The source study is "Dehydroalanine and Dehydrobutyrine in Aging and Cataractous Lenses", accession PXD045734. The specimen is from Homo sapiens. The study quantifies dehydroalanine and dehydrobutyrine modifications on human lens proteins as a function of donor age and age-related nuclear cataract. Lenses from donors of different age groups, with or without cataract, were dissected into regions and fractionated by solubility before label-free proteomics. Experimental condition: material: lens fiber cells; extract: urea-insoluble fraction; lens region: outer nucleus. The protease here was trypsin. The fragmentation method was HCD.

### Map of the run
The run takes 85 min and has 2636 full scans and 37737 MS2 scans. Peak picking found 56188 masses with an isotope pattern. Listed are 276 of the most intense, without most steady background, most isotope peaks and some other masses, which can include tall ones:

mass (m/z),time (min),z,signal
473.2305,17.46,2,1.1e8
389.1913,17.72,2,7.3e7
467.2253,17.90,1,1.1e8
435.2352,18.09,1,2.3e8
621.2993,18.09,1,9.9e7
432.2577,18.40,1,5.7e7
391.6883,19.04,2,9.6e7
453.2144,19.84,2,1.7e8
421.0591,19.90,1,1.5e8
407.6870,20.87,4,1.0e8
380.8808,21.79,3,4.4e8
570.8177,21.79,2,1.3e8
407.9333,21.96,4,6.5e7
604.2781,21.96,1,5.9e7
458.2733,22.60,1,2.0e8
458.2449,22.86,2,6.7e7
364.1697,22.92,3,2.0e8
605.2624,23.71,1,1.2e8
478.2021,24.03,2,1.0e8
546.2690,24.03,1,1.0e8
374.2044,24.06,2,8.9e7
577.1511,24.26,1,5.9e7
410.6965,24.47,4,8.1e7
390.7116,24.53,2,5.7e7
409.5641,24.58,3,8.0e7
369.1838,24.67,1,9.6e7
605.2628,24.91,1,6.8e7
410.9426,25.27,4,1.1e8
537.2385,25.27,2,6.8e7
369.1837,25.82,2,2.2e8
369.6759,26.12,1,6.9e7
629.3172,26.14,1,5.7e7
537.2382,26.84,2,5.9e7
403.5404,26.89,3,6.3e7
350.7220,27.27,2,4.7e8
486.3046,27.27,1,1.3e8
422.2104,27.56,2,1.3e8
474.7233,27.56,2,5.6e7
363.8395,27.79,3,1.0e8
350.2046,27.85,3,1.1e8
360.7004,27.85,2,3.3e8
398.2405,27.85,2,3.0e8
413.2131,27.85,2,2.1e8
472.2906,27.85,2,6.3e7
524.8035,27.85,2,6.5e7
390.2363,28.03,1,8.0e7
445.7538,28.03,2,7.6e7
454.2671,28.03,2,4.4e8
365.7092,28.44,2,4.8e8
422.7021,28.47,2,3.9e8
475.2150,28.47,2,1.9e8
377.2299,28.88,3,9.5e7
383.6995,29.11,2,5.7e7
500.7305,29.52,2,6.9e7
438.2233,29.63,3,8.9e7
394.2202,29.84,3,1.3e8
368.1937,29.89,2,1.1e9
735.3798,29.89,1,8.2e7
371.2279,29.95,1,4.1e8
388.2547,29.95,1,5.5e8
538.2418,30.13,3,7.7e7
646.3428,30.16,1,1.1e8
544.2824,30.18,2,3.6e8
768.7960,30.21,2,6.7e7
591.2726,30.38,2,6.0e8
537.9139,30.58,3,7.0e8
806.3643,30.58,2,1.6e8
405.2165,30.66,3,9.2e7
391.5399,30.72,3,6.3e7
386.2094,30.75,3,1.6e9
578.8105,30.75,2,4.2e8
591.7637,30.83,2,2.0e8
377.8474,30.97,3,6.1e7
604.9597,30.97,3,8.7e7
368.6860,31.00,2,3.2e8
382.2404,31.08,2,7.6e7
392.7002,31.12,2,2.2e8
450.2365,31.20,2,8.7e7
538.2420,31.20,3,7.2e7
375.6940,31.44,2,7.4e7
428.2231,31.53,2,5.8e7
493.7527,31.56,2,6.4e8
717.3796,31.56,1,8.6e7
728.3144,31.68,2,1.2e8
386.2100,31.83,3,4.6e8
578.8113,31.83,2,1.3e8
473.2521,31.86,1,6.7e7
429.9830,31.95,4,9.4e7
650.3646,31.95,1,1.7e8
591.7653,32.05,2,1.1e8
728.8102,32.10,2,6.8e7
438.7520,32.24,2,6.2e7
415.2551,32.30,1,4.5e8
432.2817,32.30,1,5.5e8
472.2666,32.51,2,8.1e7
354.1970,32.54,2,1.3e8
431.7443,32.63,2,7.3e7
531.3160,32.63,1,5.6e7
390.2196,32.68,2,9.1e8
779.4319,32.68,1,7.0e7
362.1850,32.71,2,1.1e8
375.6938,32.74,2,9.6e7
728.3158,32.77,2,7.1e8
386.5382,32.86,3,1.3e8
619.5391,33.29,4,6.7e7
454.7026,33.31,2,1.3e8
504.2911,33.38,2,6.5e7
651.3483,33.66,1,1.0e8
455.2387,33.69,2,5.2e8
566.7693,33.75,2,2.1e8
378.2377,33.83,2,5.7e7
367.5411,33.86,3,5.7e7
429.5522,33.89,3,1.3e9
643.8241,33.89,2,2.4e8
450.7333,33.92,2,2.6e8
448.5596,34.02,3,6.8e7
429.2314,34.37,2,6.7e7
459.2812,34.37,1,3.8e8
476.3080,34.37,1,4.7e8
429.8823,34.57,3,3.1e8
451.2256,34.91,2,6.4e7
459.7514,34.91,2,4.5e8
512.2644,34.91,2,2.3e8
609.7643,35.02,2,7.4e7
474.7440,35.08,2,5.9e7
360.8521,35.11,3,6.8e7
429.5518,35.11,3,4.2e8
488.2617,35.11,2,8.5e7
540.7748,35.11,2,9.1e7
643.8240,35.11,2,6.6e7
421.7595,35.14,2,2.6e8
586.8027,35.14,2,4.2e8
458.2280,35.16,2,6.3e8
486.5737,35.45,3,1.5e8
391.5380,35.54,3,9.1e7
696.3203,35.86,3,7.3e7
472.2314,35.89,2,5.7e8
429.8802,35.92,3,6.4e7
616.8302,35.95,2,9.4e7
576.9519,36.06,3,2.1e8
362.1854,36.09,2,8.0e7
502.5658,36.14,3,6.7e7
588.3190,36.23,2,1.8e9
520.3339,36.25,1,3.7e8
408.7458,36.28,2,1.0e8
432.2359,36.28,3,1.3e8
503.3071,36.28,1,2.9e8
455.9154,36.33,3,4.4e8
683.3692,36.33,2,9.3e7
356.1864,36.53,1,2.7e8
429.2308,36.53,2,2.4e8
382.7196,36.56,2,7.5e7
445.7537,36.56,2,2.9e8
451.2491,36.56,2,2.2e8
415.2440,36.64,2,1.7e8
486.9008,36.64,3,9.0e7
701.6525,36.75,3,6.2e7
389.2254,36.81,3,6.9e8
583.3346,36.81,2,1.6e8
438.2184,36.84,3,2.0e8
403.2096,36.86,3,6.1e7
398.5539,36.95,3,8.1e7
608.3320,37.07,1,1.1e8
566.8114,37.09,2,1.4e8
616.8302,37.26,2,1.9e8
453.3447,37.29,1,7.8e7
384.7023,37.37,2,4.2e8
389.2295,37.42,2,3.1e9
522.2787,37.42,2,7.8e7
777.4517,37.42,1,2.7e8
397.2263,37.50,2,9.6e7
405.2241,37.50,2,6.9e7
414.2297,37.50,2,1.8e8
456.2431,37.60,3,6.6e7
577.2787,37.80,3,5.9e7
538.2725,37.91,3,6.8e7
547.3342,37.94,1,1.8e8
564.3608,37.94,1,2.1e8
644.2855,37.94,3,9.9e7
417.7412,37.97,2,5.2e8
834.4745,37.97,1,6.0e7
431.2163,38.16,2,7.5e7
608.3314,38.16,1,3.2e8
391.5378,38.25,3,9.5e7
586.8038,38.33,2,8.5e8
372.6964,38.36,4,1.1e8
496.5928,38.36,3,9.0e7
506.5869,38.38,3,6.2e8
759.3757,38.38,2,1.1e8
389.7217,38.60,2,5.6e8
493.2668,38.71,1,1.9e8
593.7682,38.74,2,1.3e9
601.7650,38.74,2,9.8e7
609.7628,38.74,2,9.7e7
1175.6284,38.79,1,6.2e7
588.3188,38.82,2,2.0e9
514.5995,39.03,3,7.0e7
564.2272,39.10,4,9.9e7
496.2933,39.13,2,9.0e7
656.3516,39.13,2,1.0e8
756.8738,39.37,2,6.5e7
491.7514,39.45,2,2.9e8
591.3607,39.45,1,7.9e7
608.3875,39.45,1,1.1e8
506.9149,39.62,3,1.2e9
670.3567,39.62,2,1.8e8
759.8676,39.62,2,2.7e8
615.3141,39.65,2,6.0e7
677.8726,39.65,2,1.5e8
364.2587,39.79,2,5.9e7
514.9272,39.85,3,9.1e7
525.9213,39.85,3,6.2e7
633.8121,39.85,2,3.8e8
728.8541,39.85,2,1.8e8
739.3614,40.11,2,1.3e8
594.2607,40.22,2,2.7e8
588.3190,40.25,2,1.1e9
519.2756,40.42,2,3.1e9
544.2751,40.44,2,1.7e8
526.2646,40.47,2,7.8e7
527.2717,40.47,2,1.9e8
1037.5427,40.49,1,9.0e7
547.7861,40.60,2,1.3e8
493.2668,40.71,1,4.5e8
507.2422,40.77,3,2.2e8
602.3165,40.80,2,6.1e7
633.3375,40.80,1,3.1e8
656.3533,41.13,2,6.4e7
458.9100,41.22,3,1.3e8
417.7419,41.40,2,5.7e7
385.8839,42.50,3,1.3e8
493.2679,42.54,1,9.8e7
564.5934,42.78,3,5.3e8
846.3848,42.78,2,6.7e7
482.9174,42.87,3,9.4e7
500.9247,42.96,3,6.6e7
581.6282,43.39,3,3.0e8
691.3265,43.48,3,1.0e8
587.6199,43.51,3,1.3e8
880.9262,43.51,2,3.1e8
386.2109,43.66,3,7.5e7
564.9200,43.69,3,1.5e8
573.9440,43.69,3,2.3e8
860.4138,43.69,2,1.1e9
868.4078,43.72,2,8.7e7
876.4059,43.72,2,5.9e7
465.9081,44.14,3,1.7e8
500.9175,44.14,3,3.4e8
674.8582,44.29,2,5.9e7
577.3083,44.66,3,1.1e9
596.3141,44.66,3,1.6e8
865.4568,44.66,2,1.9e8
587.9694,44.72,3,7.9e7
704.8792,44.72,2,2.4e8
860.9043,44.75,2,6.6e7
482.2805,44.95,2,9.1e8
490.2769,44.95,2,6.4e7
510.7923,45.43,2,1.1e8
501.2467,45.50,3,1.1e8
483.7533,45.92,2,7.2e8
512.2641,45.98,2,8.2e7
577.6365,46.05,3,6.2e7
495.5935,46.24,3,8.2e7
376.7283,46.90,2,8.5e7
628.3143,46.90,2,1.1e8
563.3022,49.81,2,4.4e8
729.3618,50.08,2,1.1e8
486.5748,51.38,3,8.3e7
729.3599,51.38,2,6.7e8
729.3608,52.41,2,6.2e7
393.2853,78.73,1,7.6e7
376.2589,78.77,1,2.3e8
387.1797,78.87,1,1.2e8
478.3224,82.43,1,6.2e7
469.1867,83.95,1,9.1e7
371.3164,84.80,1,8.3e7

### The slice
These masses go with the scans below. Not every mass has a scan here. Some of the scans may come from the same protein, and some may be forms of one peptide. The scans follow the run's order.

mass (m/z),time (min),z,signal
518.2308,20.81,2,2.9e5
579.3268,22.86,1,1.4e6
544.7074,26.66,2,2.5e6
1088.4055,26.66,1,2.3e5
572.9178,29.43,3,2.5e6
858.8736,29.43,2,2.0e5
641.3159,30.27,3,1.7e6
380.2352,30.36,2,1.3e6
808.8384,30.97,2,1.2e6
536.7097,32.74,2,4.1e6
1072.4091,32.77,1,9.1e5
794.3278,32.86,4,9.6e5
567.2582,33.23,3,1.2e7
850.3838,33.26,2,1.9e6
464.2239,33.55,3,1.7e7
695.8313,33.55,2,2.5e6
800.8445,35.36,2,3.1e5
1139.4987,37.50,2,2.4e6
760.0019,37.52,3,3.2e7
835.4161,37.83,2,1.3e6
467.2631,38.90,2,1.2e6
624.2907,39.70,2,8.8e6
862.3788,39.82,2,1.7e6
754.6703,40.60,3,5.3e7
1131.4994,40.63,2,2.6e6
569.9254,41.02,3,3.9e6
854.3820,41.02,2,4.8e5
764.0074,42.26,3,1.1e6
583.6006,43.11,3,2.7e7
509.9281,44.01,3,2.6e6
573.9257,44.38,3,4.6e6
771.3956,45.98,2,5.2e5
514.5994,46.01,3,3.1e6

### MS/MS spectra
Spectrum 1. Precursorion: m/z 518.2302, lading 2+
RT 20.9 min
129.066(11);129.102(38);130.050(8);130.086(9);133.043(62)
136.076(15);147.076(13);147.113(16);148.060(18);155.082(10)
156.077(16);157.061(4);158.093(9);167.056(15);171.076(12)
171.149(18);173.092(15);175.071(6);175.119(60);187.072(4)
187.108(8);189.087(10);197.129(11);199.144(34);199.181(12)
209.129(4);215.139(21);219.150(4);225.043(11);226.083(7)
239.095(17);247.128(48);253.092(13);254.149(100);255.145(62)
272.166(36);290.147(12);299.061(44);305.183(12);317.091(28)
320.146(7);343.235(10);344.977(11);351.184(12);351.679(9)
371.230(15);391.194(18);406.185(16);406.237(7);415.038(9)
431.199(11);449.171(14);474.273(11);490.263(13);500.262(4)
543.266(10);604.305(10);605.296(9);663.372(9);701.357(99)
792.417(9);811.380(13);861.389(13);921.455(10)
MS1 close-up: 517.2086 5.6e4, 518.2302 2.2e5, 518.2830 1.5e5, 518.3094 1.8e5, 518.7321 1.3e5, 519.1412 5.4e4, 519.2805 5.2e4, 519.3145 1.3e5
Interpretation: SSC(+57.02)PNVSER
How sure: 99%
Identified fragments:
133.043  imm(C(cam))
147.076  a2+
157.061  b2-H2O+
158.093  y1-NH3+
175.071  b2+
175.119  y1+
317.091  b3-H2O+
351.184  y6++
391.194  y3+
431.199  y7++
490.263  y4+
604.305  y5+
701.357  y6+
861.389  y7+

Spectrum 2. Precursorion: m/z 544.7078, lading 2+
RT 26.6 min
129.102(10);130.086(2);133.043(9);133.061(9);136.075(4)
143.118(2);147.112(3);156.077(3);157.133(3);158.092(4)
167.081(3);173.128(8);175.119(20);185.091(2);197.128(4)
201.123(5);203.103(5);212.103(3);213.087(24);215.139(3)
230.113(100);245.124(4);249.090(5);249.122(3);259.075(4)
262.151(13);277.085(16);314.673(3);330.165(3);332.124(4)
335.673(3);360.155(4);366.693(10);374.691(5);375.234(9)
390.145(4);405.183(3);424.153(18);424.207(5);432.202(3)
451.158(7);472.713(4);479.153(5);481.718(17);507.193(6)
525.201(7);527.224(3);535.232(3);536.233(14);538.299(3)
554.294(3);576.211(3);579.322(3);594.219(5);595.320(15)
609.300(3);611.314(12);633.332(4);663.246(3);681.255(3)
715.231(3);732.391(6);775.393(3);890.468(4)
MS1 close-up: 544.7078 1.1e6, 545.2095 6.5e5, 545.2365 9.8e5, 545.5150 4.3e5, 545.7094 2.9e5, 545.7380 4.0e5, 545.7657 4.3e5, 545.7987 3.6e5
Interpretation: M(+15.99)EFTSSC(+57.02)PN
How sure: 99%
Identified fragments:
133.043  imm(C(cam))
133.061  y1+
212.103  y2-H2O+
213.087  y2-NH3+
230.113  y2+
249.090  a2+
249.122  FT internal
259.075  b2-H2O+
277.085  b2+
360.155  b3-CH4SO+
390.145  y3+
424.153  b3+
507.193  b4-H2O+
525.201  b4+
594.219  b5-H2O+
681.255  b6-H2O+

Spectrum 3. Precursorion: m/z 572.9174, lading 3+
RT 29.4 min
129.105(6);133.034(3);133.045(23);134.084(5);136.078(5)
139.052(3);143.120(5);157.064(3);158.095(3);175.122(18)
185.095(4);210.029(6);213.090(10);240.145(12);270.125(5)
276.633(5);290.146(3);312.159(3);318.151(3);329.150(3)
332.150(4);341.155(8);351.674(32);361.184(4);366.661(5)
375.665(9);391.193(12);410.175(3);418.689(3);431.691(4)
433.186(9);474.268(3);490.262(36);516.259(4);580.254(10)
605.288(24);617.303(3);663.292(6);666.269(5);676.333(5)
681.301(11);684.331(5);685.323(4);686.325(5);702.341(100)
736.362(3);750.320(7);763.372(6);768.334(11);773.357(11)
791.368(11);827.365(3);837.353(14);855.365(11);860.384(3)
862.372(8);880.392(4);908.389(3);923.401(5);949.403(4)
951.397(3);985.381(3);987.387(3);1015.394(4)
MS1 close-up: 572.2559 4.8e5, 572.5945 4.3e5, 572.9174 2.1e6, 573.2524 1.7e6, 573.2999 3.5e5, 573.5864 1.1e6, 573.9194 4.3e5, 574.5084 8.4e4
Interpretation: RM(+15.99)EFTSSC(+57.02)PN(+0.98)VSER
How sure: 99%
Identified fragments:
240.145  b2-CH4SO+
332.150  b5-H2O++
341.155  b5++
351.674  y6++
375.665  b6-H2O++
391.193  y3+
431.691  y7++
433.186  b3+
490.262  y4+
516.259  b4-CH4SO+
580.254  b4+
605.288  y5+
617.303  b5-CH4SO+
663.292  b5-H2O+
681.301  b5+
684.331  y6-H2O+
702.341  y6+
750.320  b6-H2O+
768.334  b6+
791.368  b7-CH4SO+
837.353  b7-H2O+
855.365  b7+
862.372  y7+
949.403  y8+
951.397  b8-CH4SO+
1015.394  b8+

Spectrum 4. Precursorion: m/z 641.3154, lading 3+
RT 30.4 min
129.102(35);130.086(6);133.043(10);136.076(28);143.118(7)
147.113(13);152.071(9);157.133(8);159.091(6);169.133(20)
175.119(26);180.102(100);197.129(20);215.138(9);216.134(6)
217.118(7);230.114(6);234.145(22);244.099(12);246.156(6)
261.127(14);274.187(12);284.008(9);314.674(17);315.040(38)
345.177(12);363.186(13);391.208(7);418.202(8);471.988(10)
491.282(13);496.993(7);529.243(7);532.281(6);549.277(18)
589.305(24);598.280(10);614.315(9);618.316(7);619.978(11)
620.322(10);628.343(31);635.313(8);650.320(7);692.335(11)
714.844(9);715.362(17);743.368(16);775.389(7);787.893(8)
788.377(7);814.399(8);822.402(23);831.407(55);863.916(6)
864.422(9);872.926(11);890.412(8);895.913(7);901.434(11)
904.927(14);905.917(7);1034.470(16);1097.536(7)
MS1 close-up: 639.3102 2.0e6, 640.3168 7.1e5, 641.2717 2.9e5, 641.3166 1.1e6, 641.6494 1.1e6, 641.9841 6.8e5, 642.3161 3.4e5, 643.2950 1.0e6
Interpretation: LM(+15.99)SFRPIC(+57.02)SAN(+0.98)HKESK
How sure: 99%
Identified fragments:
129.102  y1-H2O+
130.086  y1-NH3+
133.043  imm(C(cam))
147.113  y1+
197.129  b2-CH4SO+
216.134  y2-H2O+
217.118  y2-NH3+
234.145  y2+
261.127  b2+
314.674  y5++
345.177  y3-H2O+
363.186  y3+
391.208  SFR internal
491.282  y4+
529.243  PIC(+57.02)SA internal
619.978  p-CH4SO+++
628.343  y5+
635.313  p-H2O+++
743.368  y6+
787.893  y13++
814.399  y7+
822.402  y14-H2O++
831.407  y14++
872.926  y15-CH4SO++
895.913  y15-H2O++
901.434  y8+
904.927  y15++

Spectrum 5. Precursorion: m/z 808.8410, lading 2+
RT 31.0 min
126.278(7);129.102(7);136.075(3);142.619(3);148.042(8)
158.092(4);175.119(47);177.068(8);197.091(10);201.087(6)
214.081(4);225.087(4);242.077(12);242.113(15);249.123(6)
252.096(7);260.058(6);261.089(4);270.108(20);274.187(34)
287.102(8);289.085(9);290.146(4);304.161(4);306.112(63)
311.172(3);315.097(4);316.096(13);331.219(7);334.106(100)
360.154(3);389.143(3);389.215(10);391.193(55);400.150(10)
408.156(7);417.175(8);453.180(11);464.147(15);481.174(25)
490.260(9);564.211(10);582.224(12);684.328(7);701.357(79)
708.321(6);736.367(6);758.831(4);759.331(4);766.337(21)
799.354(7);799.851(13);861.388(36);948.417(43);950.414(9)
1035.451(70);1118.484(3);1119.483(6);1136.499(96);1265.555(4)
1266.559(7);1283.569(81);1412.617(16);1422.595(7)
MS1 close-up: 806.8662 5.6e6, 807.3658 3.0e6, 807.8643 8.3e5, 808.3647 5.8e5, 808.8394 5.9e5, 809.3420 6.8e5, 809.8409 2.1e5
Against scan 1, the neutral mass is about 581.22 Da heavier. The peaks in common include that scan's y1+, y3+, y4+, y6+ and y7+.
Interpretation: (+57.02)-M(+15.99)EFTSSC(+57.02)PNVSER
How sure: 75%
Next best: M(+15.99)E(+57.02)FTSSC(+57.02)PNVSER (15%)
The site of the modification is ambiguous.
Identified fragments, assuming the first:
158.092  y1-NH3+
175.119  y1+
177.068  a1+
249.123  FT internal
270.108  b2-CH4SO+
304.161  y2+
306.112  a2+
311.172  PNV internal
316.096  b2-H2O+
334.106  b2+
391.193  y3+
417.175  b3-CH4SO+
453.180  a3+
481.174  b3+
490.260  y4+
564.211  b4-H2O+
582.224  b4+
684.328  y6-NH3+
701.357  y6+
861.388  y7+
948.417  y8+
1035.451  y9+
1118.484  y10-H2O+
1119.483  y10-NH3+
1136.499  y10+
1265.555  y11-H2O+
1283.569  y11+
1412.617  y12+

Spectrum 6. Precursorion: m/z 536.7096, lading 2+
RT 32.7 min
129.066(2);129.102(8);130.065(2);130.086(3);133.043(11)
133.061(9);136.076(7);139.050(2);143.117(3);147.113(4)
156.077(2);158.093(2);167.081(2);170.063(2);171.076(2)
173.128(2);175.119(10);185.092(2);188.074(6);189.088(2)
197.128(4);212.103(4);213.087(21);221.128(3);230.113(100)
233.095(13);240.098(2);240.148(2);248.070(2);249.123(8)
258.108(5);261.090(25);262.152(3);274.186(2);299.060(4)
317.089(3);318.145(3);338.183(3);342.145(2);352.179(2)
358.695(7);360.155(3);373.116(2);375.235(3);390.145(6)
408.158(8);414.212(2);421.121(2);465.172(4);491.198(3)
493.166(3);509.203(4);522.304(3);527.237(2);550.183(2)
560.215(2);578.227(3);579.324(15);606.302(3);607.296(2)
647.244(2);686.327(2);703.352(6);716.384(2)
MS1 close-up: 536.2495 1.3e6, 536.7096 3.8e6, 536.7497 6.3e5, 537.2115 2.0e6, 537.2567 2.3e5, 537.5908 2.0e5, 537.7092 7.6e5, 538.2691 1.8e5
Against scan 2, this peptide measures about 16.00 Da lighter. Recurring here: scan 2's y1+, y2+ and y3+. Moved by the same mass: scan 2's b2+ to 261.090, b3+ to 408.158, b4+ to 509.203.
Interpretation: MEFTSSC(+57.02)PN
How sure: 99%
Identified fragments:
133.043  imm(C(cam))
133.061  y1+
171.076  TS-H2O internal
189.088  TS internal
212.103  y2-H2O+
213.087  y2-NH3+
221.128  FT-CO internal
230.113  y2+
233.095  a2+
248.070  SC(+57.02) internal
249.123  FT internal
261.090  b2+
373.116  y3-NH3+
390.145  y3+
408.158  b3+
491.198  b4-H2O+
509.203  b4+
578.227  b5-H2O+
647.244  y6-H2O+

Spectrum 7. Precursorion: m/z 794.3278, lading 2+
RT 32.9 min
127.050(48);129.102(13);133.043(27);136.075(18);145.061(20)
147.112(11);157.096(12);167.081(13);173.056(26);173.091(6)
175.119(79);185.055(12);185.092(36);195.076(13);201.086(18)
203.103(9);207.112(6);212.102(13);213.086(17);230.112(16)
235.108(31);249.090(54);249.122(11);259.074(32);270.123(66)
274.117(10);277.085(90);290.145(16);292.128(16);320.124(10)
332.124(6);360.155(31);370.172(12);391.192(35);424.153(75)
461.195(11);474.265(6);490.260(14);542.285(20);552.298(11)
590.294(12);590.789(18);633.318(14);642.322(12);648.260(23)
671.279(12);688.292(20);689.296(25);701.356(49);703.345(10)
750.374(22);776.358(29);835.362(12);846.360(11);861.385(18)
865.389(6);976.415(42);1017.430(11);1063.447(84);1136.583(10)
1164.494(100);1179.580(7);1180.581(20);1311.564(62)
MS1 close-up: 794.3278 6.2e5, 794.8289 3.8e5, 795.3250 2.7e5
Compared with scan 1, this peptide measures about 552.20 Da heavier. Shared peaks include scan 1's y1+, y3+, y4+, y6+ and y7+.
Interpretation: M(+15.99)EFTSS(+27.99)C(+57.02)PNVSER
How sure: 90%
Identified fragments:
133.043  imm(C(cam))
175.119  y1+
212.102  PN internal
213.086  b2-CH4SO+
249.090  a2+
249.122  FT internal
259.074  b2-H2O+
277.085  b2+
360.155  b3-CH4SO+
391.192  y3+
424.153  b3+
490.260  y4+
701.356  y6+
861.385  y7+
976.415  y8+
1063.447  y9+
1164.494  y10+
1311.564  y11+

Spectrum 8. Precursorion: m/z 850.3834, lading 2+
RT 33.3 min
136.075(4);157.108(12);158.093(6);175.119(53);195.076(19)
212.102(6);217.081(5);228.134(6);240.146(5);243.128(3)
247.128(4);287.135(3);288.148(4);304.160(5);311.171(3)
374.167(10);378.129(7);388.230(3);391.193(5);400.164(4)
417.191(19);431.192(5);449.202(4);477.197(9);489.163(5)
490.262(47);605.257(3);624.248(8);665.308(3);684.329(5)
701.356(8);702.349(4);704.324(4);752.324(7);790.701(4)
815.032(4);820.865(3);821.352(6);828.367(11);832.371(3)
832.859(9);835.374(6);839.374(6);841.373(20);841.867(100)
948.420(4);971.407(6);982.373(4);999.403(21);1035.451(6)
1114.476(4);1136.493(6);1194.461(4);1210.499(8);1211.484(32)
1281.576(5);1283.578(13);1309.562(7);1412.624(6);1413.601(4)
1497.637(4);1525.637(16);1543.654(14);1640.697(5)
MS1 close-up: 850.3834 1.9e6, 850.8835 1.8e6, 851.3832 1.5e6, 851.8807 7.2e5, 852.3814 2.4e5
Relative to scan 1, this peptide measures about 664.31 Da heavier. The peaks in common include scan 1's y1+, y3+, y4+, y6+ and y7++. Shifted by that mass: that scan's b2+ to 839.374 (b7+ here).
Interpretation: RMEFTSSC(+57.02)PNVSER
How sure: 99%
Identified fragments:
157.108  y1-H2O+
158.093  y1-NH3+
175.119  y1+
212.102  PN internal
217.081  SE internal
287.135  y2-NH3+
288.148  b2+
304.160  y2+
311.171  PNV internal
374.167  y3-NH3+
391.193  y3+
400.164  b3-NH3+
417.191  b3+
431.192  y7++
490.262  y4+
665.308  b5+
684.329  y6-NH3+
701.356  y6+
821.352  b7-H2O+
839.374  b7+
841.373  p-H2O++
841.867  p-NH3++
948.420  y8+
971.407  a8+
982.373  b8-NH3+
999.403  b8+
1035.451  y9+
1136.493  y10+
1210.499  b10+
1281.576  a11+
1283.578  y11+
1309.562  b11+
1412.624  y12+
1497.637  a13+
1525.637  b13+
1543.654  y13+

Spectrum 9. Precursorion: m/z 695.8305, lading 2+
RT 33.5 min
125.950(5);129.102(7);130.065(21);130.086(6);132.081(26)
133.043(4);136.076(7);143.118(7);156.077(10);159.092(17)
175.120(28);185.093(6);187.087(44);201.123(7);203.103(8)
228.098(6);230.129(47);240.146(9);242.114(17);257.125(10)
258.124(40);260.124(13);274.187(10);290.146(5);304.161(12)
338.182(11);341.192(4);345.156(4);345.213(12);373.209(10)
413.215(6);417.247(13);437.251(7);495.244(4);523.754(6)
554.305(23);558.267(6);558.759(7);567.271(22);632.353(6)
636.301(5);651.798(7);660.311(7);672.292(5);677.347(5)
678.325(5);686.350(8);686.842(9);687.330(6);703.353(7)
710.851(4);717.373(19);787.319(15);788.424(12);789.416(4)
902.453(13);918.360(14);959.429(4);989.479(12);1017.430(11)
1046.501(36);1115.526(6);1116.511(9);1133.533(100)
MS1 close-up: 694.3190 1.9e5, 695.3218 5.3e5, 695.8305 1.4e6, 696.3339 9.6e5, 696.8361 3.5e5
Interpretation: AWSGSNAYHIER
How sure: 99%
Identified fragments:
136.076  imm(Y)
159.092  imm(W)
175.120  y1+
230.129  a2+
258.124  b2+
304.161  y2+
345.156  b3+
417.247  y3+
495.244  y8++
523.754  y9++
554.305  y4+
558.267  y10-H2O++
558.759  y10-NH3++
567.271  y10++
651.798  y11-NH3++
660.311  y11++
717.373  y5+
902.453  y7+
989.479  y8+
1046.501  y9+
1115.526  y10-H2O+
1116.511  y10-NH3+
1133.533  y10+

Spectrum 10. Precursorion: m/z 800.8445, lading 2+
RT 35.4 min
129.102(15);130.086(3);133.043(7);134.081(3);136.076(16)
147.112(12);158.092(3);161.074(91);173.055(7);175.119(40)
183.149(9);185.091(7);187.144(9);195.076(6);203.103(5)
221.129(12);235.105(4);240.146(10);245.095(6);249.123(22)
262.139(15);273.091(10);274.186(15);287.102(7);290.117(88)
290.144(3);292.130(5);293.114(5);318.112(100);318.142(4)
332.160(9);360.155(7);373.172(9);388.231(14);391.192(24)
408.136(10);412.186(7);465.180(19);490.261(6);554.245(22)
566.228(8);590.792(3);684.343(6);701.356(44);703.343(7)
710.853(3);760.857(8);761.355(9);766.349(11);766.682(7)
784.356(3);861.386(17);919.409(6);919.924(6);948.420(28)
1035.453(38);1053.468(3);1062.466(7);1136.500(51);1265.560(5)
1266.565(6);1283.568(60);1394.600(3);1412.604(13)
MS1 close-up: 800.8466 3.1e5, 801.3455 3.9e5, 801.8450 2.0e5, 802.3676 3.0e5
Relative to scan 8, this peptide measures about 99.08 Da lighter. The peaks in common include that scan's y3+, y4+, y6+, y8+, y9+, y10+, y11+ and y12+. Shifted by that mass: that scan's b3+ to 318.112 (b2+ here), b5+ to 566.228 (b4+ here).
Interpretation: (+57.02)-MEFTSSC(+57.02)PNVSER
How sure: 65%
Next best: M(+57.02)EFTSSC(+57.02)PNVSER (25%)
The site of the modification is ambiguous.
Identified fragments, assuming the first:
133.043  imm(C(cam))
158.092  y1-NH3+
161.074  a1+
175.119  y1+
221.129  FT-CO internal
249.123  FT internal
290.117  a2+
318.112  b2+
391.192  y3+
465.180  b3+
490.261  y4+
566.228  b4+
701.356  y6+
861.386  y7+
948.420  y8+
1035.453  y9+
1136.500  y10+
1265.560  y11-H2O+
1266.565  y11-H2O+ isotope
1283.568  y11+
1394.600  y12-H2O+
1412.604  y12+

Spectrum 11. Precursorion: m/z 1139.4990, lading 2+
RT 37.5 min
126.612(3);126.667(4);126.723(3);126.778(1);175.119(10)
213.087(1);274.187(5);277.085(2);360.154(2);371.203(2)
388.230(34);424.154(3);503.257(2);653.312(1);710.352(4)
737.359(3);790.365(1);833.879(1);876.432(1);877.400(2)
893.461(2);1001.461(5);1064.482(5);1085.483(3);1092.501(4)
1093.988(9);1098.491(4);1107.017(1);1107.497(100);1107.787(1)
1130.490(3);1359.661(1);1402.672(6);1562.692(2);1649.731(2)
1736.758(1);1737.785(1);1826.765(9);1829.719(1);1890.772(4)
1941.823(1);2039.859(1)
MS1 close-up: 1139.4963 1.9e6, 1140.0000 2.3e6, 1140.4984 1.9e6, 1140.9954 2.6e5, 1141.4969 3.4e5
Compared with scan 7, this peptide measures about 690.34 Da heavier. Shared peaks include that scan's b2+, b3+ and y1+.
Interpretation: M(+15.99)EFTSSC(+57.02)PNVSERSFDNVR
How sure: 99%
Identified fragments:
175.119  y1+
213.087  b2-CH4SO+
274.187  y2+
277.085  b2+
360.154  b3-CH4SO+
371.203  y3-NH3+
388.230  y3+
424.154  b3+
503.257  y4+
653.312  y11-NH3++
710.352  y12++
737.359  y6+
790.365  y13++
833.879  y14++
876.432  y7-NH3+
877.400  y15++
893.461  y7+
1001.461  y17++
1092.501  y9-NH3+
1107.497  p-CH4SO++
1130.490  p-H2O++
1402.672  y12-NH3+
1562.692  y13-NH3+
1649.731  y14-NH3+
1736.758  y15-NH3+
1826.765  b16-CH4SO+
1890.772  b16+

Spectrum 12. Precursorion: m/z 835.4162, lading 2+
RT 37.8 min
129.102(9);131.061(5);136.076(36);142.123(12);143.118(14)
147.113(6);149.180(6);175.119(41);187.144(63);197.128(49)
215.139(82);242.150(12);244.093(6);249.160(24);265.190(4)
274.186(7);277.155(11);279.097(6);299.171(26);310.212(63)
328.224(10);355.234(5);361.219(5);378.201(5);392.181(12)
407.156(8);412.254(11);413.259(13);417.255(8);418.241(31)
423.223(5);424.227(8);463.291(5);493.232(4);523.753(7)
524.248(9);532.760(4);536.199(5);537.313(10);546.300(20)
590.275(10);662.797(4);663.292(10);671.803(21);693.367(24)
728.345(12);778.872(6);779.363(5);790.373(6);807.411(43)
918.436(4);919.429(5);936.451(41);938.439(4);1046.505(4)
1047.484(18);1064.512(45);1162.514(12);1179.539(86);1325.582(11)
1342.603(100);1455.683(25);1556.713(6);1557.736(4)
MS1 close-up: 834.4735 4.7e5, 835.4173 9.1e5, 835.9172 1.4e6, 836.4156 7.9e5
Interpretation: ITIYDQENFQGK(+58.01)R
How sure: 75%
Next best: anything else (25%)
Identified fragments:
136.076  imm(Y)
175.119  y1+
187.144  a2+
197.128  b2-H2O+
215.139  b2+
244.093  DQ internal
249.160  IY-CO internal
277.155  IY internal
279.097  YD internal
310.212  b3-H2O+
328.224  b3+
361.219  y2+
378.201  TIY internal
392.181  IYD internal
407.156  YDQ internal
418.241  y3+
493.232  TIYD internal
523.753  y8-H2O++
524.248  y8-NH3++
532.760  y8++
536.199  YDQE internal
546.300  y4+
590.275  y9++
662.797  y10-H2O++
663.292  y10-NH3++
671.803  y10++
693.367  y5+
728.345  y11++
778.872  y12++
807.411  y6+
918.436  y7-H2O+
919.429  y7-NH3+
936.451  y7+
1046.505  y8-H2O+
1047.484  y8-NH3+
1064.512  y8+
1162.514  y9-NH3+
1179.539  y9+
1325.582  y10-NH3+
1342.603  y10+
1455.683  y11+

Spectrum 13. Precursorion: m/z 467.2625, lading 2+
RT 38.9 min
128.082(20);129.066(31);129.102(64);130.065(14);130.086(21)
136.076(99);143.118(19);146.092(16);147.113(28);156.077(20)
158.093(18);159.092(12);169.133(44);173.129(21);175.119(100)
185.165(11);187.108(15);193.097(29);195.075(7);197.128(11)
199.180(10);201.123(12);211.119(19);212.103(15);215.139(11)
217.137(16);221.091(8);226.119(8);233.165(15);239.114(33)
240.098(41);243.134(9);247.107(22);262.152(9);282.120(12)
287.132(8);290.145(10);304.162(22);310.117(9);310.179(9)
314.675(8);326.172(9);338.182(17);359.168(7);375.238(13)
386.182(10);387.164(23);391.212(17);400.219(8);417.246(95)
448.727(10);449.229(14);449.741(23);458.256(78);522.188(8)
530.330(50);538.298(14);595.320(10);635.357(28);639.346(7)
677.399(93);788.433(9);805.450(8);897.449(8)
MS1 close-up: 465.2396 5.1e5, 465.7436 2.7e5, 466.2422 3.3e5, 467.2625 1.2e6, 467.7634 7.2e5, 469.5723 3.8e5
Interpretation: QQFILER
How sure: 99%
Identified fragments:
158.093  y1-NH3+
175.119  y1+
215.139  LE-CO internal
239.114  b2-H2O+
240.098  b2-NH3+
243.134  LE internal
287.132  y2-NH3+
304.162  y2+
386.182  b3-H2O+
387.164  b3-NH3+
400.219  y3-NH3+
417.246  y3+
458.256  p-H2O++
530.330  y4+
677.399  y5+
788.433  y6-NH3+
805.450  y6+

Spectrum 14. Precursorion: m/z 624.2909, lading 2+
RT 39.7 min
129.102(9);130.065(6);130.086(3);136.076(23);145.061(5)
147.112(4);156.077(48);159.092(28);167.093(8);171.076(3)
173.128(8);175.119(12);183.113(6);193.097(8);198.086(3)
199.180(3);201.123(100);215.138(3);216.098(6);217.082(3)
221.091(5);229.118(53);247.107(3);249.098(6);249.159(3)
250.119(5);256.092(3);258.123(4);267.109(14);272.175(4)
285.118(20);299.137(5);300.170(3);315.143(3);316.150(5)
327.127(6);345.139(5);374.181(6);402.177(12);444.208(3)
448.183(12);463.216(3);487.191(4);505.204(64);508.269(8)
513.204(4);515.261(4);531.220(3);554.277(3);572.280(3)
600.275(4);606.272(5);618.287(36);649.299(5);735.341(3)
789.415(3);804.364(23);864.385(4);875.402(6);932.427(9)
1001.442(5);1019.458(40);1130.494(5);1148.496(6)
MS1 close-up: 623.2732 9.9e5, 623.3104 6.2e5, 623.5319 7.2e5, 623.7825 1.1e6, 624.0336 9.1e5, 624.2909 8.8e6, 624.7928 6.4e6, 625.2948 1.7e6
Interpretation: VESGAWIGYEH
How sure: 99%
Identified fragments:
136.076  imm(Y)
145.061  SG internal
156.077  y1+
159.092  imm(W)
193.097  GY-CO internal
198.086  SGA-H2O internal
201.123  a2+
216.098  SGA internal
217.082  ES internal
221.091  GY internal
229.118  b2+
258.123  AW internal
267.109  y2-H2O+
272.175  WI-CO internal
285.118  y2+
300.170  WI internal
315.143  GAW internal
316.150  b3+
345.139  ESGA internal
402.177  SGAW internal
444.208  b5+
448.183  y3+
463.216  IGYE internal
487.191  y4-H2O+
505.204  y4+
600.275  y5-H2O+
618.287  y5+
804.364  y6+
875.402  y7+
932.427  y8+
1001.442  y9-H2O+
1019.458  y9+
1130.494  y10-H2O+
1148.496  y10+

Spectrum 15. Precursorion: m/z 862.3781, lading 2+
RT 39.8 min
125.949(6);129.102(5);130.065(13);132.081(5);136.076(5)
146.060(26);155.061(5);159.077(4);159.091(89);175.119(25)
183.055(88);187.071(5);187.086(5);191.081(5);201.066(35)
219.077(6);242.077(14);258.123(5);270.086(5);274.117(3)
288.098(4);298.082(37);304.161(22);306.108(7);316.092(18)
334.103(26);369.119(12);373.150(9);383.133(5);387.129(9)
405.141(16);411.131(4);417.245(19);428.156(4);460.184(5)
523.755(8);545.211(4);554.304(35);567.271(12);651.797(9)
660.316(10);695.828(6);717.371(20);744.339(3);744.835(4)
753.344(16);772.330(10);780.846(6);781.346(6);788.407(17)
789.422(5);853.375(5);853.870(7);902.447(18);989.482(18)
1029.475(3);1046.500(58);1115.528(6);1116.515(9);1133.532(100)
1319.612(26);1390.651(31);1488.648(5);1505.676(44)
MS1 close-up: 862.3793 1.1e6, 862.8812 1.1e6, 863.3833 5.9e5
Against scan 9, the neutral mass is about 333.10 Da heavier. Shared peaks include that scan's y5+, y7+, y8+, y9+, y9++, y10+, y10++ and y11++.
Interpretation: W(+31.99)DAWSGSNAYHIER
How sure: 90%
Identified fragments:
136.076  imm(Y)
159.077  DA-CO internal
159.091  imm(W)
175.119  y1+
187.071  DA internal
191.081  a1+
258.123  AW internal
274.117  WS internal
304.161  y2+
306.108  a2+
316.092  b2-H2O+
334.103  b2+
373.150  DAW internal
387.129  b3-H2O+
405.141  b3+
417.245  y3+
460.184  DAWS internal
523.755  y9++
554.304  y4+
567.271  y10++
651.797  y11-NH3++
660.316  y11++
695.828  y12++
717.371  y5+
744.339  y13-H2O++
744.835  y13-NH3++
753.344  y13++
788.407  y6+
853.375  p-H2O++
853.870  p-NH3++
902.447  y7+
989.482  y8+
1029.475  y9-NH3+
1046.500  y9+
1115.528  y10-H2O+
1116.515  y10-NH3+
1133.532  y10+
1319.612  y11+
1390.651  y12+
1488.648  y13-NH3+
1505.676  y13+

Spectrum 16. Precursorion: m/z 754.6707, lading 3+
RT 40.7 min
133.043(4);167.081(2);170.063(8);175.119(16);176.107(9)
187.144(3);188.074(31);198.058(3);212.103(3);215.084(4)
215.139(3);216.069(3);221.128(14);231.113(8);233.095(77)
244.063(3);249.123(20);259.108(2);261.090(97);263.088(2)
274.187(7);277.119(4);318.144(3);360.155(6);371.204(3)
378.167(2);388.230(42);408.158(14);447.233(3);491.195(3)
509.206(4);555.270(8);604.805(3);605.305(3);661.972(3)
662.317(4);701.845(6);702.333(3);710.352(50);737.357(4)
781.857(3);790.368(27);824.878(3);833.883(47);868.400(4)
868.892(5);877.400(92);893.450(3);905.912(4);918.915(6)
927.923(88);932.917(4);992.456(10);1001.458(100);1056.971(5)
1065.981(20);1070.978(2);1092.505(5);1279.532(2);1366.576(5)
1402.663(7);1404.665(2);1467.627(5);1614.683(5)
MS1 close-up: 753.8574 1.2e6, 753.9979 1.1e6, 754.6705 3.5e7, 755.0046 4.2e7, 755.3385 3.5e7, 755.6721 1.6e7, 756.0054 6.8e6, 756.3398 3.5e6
Compared with scan 11, this peptide measures about 15.99 Da lighter. Recurring here: scan 11's y3+, y6+, y7+, y12++, y13++, y14++, y15++ and y17++. Moved by the same mass: scan 11's b2+ to 261.090, b3+ to 408.158.
Interpretation: MEFTSSC(+57.02)PNVSERSFDNVR
How sure: 99%
Identified fragments:
133.043  imm(C(cam))
175.119  y1+
212.103  PN internal
221.128  FT-CO internal
231.113  FT-H2O internal
233.095  a2+
249.123  FT internal
259.108  EF-H2O internal
261.090  b2+
274.187  y2+
277.119  EF internal
360.155  EFT-H2O internal
371.204  y3-NH3+
378.167  EFT internal
388.230  y3+
408.158  b3+
447.233  y7++
491.195  b4-H2O+
509.206  b4+
555.270  y9++
604.805  y10++
605.305  y10++ isotope
701.845  y12-NH3++
710.352  y12++
737.357  y6+
781.857  y13-NH3++
790.368  y13++
824.878  y14-H2O++
833.883  y14++
868.400  y15-H2O++
868.892  y15-NH3++
877.400  y15++
893.450  y7+
918.915  y16-H2O++
927.923  y16++
992.456  y17-H2O++
1001.458  y17++
1056.971  y18-H2O++
1065.981  y18++
1092.505  y9-NH3+
1402.663  y12-NH3+

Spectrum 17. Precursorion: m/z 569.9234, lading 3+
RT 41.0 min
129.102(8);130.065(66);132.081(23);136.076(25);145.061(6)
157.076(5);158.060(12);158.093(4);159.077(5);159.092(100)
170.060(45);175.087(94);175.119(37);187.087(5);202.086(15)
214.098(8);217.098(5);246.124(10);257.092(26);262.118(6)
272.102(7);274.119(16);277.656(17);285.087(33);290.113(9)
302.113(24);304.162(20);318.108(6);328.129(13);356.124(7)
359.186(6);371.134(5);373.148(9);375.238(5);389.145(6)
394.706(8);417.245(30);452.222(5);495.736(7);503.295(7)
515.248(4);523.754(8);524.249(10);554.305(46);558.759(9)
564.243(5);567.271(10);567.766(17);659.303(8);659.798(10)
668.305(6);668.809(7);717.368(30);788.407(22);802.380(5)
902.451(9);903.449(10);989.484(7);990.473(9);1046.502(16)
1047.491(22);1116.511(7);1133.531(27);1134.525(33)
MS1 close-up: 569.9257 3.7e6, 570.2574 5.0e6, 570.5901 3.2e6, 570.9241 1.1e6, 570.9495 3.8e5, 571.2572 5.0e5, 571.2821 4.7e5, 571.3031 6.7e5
Relative to scan 15, the neutral mass is about 15.99 Da lighter. The peaks in common include scan 15's y5+, y6+, y7+, y8+, y9+, y9++, y10+ and y10++.
Interpretation: WDAW(+15.99)SGSNAYHIER
How sure: 90%
Identified fragments:
136.076  imm(Y)
145.061  SG internal
158.093  y1-NH3+
159.092  imm(W)
175.119  y1+
262.118  W(+15.99)S-CO internal
272.102  W(+15.99)S-H2O internal
274.119  a2+
277.656  y4++
290.113  W(+15.99)S internal
302.113  b2+
304.162  y2+
359.186  y5++
373.148  b3+
389.145  DAW(+15.99) internal
394.706  y6++
417.245  y3+
523.754  y9++
554.305  y4+
558.759  y10-NH3++
564.243  p-NH3+++
567.271  y10++
659.303  y11-H2O++
659.798  y11-NH3++
668.305  y11++
668.809  y11++ isotope
717.368  y5+
788.407  y6+
902.451  y7+
903.449  y7+ isotope
989.484  y8+
1046.502  y9+
1116.511  y10-NH3+
1133.531  y10+
1134.525  y10+ isotope

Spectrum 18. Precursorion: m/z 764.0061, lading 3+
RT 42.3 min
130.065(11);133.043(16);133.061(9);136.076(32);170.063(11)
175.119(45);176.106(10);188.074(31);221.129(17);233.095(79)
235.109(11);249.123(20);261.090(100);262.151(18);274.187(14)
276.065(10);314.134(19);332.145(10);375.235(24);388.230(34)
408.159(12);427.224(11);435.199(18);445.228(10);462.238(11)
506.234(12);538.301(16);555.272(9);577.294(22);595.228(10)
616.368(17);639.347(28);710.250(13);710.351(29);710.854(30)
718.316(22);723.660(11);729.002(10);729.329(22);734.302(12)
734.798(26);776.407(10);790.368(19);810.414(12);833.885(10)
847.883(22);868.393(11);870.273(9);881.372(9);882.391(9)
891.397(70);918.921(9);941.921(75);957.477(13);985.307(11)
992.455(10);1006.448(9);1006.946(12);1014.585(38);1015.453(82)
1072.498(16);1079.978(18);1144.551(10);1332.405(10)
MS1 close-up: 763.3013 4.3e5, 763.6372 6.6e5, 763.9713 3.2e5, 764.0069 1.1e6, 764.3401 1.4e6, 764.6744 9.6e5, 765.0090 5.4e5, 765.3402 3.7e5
Interpretation: MEFTSS(+27.99)C(+57.02)PNVSERSFDNVR
How sure: 50%
Next best: MEFTS(+27.99)SC(+57.02)PNVSERSFDNVR (40%)
The site of the modification is ambiguous.
Identified fragments, assuming the first:
133.043  imm(C(cam))
175.119  y1+
221.129  FT-CO internal
233.095  a2+
235.109  SF internal
249.123  FT internal
261.090  b2+
274.187  y2+
276.065  S(+27.99)C(+57.02) internal
388.230  y3+
408.159  b3+
506.234  RSFD internal
555.272  y9++
710.351  y12++
710.854  y12++ isotope
790.368  y13++
847.883  y14++
882.391  y15-H2O++
891.397  y15++
941.921  y16++
1006.448  y17-H2O++
1006.946  y17-NH3++
1015.453  y17++
1079.978  y18++

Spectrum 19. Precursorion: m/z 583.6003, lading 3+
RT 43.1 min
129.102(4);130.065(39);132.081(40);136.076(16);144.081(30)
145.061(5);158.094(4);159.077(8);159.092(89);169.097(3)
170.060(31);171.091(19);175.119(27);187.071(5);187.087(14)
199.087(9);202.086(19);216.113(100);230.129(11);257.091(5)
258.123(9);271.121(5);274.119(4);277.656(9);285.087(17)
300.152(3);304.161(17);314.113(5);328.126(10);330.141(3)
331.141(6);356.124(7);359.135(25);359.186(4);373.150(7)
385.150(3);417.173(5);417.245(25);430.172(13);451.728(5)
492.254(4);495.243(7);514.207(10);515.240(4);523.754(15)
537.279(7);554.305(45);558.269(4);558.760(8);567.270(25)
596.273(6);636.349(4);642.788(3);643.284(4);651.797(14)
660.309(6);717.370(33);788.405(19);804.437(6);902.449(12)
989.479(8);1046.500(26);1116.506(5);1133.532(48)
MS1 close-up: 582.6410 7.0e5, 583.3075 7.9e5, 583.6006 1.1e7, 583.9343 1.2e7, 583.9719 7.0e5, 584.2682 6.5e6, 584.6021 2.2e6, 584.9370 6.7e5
Interpretation: (+57.02)-WDAWSGSNAYHIER
How sure: 35%
Next best: WD(+57.02)AWSGSNAYHIER (35%); anything else (30%)
The site of the modification is ambiguous.
Identified fragments, assuming the first:
136.076  imm(Y)
145.061  SG internal
158.094  y1-NH3+
159.077  DA-CO internal
159.092  imm(W)
175.119  y1+
187.071  DA internal
216.113  a1+
230.129  AW-CO internal
258.123  AW internal
274.119  WS internal
277.656  y4++
304.161  y2+
330.141  GSNA internal
331.141  a2+
359.135  b2+
359.186  y5++
373.150  DAW internal
417.245  y3+
430.172  b3+
451.728  y7++
495.243  y8++
515.240  y9-NH3++
523.754  y9++
537.279  y4-NH3+
554.305  y4+
558.269  y10-H2O++
558.760  y10-NH3++
567.270  y10++
651.797  y11-NH3++
660.309  y11++
717.370  y5+
788.405  y6+
902.449  y7+
989.479  y8+
1046.500  y9+
1116.506  y10-NH3+
1133.532  y10+

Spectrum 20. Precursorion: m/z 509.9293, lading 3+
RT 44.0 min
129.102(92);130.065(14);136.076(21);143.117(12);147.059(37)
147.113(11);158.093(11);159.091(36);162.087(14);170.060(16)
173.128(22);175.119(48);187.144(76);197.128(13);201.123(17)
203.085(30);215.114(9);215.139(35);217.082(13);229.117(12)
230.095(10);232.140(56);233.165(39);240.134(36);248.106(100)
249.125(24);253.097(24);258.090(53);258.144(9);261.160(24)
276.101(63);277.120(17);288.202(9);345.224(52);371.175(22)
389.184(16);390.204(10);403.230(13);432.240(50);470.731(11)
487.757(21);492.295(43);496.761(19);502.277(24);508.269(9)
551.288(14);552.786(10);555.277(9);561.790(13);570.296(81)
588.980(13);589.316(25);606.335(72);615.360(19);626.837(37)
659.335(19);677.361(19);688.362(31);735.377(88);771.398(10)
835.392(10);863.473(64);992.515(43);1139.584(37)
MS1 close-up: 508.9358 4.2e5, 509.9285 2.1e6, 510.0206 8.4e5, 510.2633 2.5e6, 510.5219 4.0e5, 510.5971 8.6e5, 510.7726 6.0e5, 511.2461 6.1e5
Interpretation: (+43.01)-MTIFEKENFIGR
How sure: 85%
Next best: anything else (15%)
Identified fragments:
147.059  a1+
158.093  y1-NH3+
175.119  y1+
187.144  TI-CO internal
197.128  TI-H2O internal
215.114  y2-NH3+
215.139  TI internal
232.140  y2+
233.165  IF-CO internal
240.134  EK-H2O internal
248.106  a2+
249.125  FE-CO internal
258.090  b2-H2O+
258.144  EK internal
261.160  IF internal
276.101  b2+
277.120  FE internal
345.224  y3+
371.175  b3-H2O+
389.184  b3+
390.204  IFE internal
432.240  y7++
487.757  y8-H2O++
492.295  y4+
496.761  y8++
570.296  y9++
606.335  y5+
626.837  y10++
677.361  y11++
735.377  y6+
863.473  y7+
992.515  y8+
1139.584  y9+

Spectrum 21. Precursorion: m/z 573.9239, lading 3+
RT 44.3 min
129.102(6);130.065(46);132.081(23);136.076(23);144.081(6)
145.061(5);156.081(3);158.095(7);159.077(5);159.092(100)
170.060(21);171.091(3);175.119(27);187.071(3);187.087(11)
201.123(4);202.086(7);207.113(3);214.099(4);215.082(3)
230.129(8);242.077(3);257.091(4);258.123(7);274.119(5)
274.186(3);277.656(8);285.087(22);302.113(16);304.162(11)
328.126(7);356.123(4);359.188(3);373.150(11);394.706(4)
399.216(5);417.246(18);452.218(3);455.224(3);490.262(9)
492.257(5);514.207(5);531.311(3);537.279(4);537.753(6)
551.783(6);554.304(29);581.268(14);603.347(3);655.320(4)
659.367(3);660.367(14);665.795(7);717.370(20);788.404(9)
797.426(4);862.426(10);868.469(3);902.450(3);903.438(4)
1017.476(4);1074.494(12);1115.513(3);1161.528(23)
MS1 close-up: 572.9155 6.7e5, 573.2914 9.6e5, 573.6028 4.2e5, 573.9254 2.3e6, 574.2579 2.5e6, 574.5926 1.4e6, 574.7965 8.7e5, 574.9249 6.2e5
Relative to scan 15, the neutral mass is about 3.99 Da lighter. Recurring here: that scan's y1+, y2+, y3+, y4+, y5+, y6+ and y7+.
Interpretation: WDAWSGS(+27.99)NAYHIER
How sure: 90%
Identified fragments:
136.076  imm(Y)
145.061  SG internal
159.077  DA-CO internal
159.092  imm(W)
175.119  y1+
187.071  DA internal
230.129  AW-CO internal
258.123  AW internal
274.119  a2+
277.656  y4++
302.113  b2+
304.162  y2+
359.188  y5++
373.150  b3+
394.706  y6++
417.246  y3+
537.279  y4-NH3+
537.753  y9++
554.304  y4+
581.268  y10++
665.795  y11-NH3++
717.370  y5+
788.404  y6+
902.450  y7+
1017.476  y8+
1074.494  y9+
1161.528  y10+

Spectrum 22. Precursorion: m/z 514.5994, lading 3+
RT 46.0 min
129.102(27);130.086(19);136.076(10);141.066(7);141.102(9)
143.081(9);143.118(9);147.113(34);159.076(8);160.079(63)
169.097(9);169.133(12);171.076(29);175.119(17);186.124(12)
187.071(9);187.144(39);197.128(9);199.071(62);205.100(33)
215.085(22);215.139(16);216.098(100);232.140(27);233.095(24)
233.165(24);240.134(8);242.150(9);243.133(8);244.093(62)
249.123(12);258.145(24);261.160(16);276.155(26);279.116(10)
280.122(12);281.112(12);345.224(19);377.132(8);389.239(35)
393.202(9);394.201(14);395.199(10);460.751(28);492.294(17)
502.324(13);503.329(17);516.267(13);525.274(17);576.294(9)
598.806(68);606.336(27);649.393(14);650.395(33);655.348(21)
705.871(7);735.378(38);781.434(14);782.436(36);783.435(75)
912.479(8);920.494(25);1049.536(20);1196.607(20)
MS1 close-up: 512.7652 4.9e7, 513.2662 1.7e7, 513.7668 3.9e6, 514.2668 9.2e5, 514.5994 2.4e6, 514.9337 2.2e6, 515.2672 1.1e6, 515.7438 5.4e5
Compared with scan 20, the neutral mass is about 14.01 Da heavier. Shared peaks include that scan's y1+, y2+, y3+, y4+, y5+ and y6+.
Interpretation: MTIFEK(+57.02)ENFIGR
How sure: 90%
Identified fragments:
175.119  y1+
205.100  a2+
215.085  b2-H2O+
232.140  y2+
233.095  b2+
345.224  y3+
395.199  b6-H2O++
460.751  y7++
492.294  y4+
516.267  y8-H2O++
525.274  y8++
598.806  y9++
606.336  y5+
655.348  y10++
705.871  y11++
735.378  y6+
920.494  y7+
1049.536  y8+
1196.607  y9+

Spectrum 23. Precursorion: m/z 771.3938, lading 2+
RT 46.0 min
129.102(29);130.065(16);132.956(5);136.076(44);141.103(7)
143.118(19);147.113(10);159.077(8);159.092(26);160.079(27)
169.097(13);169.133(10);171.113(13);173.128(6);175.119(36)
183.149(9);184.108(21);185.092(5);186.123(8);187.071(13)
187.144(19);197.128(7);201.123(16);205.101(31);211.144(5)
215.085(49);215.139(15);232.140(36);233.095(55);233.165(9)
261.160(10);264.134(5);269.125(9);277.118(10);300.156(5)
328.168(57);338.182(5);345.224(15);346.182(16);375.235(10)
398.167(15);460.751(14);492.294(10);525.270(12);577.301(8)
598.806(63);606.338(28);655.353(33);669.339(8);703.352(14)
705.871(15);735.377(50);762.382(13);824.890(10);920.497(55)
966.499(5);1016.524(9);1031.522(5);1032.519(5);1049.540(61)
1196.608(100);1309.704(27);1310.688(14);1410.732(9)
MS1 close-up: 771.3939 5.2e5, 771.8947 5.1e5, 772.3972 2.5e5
The same neutral mass as scan 22, at another charge and at about the same time. Recurring here: scan 22's y7+, y7++, y8+, y8++, y9+, y9++, y10++ and y11++.
Interpretation: MTIFEK(+57.02)ENFIGR
How sure: 90%
Identified fragments:
143.118  IG-CO internal
171.113  IG internal
175.119  y1+
187.144  TI-CO internal
197.128  TI-H2O internal
205.101  a2+
215.085  b2-H2O+
215.139  TI internal
232.140  y2+
233.095  b2+
233.165  IF-CO internal
261.160  IF internal
277.118  FE internal
328.168  b3-H2O+
345.224  y3+
346.182  b3+
460.751  y7++
492.294  y4+
525.270  y8++
598.806  y9++
606.338  y5+
655.353  y10++
705.871  y11++
735.377  y6+
762.382  p-H2O++
920.497  y7+
1031.522  y8-H2O+
1032.519  y8-NH3+
1049.540  y8+
1196.608  y9+
1309.704  y10+
1410.732  y11+

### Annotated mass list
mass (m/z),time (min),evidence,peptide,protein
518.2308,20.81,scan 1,SSC(+57.02)PNVSER,CRYBA1
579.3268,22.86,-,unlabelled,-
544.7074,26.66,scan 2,M(+15.99)EFTSSC(+57.02)PN,CRYBA1
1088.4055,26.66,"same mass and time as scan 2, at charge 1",M(+15.99)EFTSSC(+57.02)PN,CRYBA1
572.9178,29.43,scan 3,RM(+15.99)EFTSSC(+57.02)PN(+0.98)VSER,CRYBA1
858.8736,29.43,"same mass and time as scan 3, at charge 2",RM(+15.99)EFTSSC(+57.02)PN(+0.98)VSER,CRYBA1
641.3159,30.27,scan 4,LM(+15.99)SFRPIC(+57.02)SAN(+0.98)HKESK,CRYBA1
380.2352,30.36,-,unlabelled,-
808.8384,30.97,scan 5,(+57.02)-M(+15.99)EFTSSC(+57.02)PNVSER (site uncertain),CRYBA1
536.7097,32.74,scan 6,MEFTSSC(+57.02)PN,CRYBA1
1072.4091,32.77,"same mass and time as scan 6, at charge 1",MEFTSSC(+57.02)PN,CRYBA1
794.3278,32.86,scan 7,M(+15.99)EFTSS(+27.99)C(+57.02)PNVSER,CRYBA1
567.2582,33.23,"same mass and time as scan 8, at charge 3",RMEFTSSC(+57.02)PNVSER,CRYBA1
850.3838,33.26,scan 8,RMEFTSSC(+57.02)PNVSER,CRYBA1
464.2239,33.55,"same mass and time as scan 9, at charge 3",AWSGSNAYHIER,CRYBA1
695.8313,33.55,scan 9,AWSGSNAYHIER,CRYBA1
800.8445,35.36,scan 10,(+57.02)-MEFTSSC(+57.02)PNVSER (site uncertain),CRYBA1
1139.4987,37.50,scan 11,M(+15.99)EFTSSC(+57.02)PNVSERSFDNVR,CRYBA1
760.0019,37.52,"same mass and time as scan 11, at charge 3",M(+15.99)EFTSSC(+57.02)PNVSERSFDNVR,CRYBA1
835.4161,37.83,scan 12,ITIYDQENFQGK(+58.01)R (uncertain),"CRYBA1, if the peptide is right"
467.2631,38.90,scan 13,QQFILER,CRYBA1
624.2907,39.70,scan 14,VESGAWIGYEH,CRYBA1
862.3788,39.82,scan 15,W(+31.99)DAWSGSNAYHIER,CRYBA1
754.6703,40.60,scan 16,MEFTSSC(+57.02)PNVSERSFDNVR,CRYBA1
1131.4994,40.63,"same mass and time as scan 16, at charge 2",MEFTSSC(+57.02)PNVSERSFDNVR,CRYBA1
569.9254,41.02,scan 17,WDAW(+15.99)SGSNAYHIER,CRYBA1
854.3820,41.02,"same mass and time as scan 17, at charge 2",WDAW(+15.99)SGSNAYHIER,CRYBA1
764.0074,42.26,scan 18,MEFTSS(+27.99)C(+57.02)PNVSERSFDNVR (site uncertain),CRYBA1
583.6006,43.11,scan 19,(+57.02)-WDAWSGSNAYHIER (only a guess),"CRYBA1, if the peptide is right"
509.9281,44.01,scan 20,(+43.01)-MTIFEKENFIGR,CRYBA1
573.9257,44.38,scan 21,WDAWSGS(+27.99)NAYHIER,CRYBA1
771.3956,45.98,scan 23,MTIFEK(+57.02)ENFIGR,CRYBA1
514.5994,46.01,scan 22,MTIFEK(+57.02)ENFIGR,CRYBA1

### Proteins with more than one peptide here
- Scans 1, 2, 3, 4, 5, 6, 7, 8, 9, 10, 11, 13, 14, 15, 16, 17, 18, 20, 21, 22 and 23: 11 peptides of Beta-crystallin A3 (CRYBA1, P05813). These scans cover residues 45-64, 68-78, 84-90 and 96-137 of its 215 residues. Scans 12 and 19 may belong here too.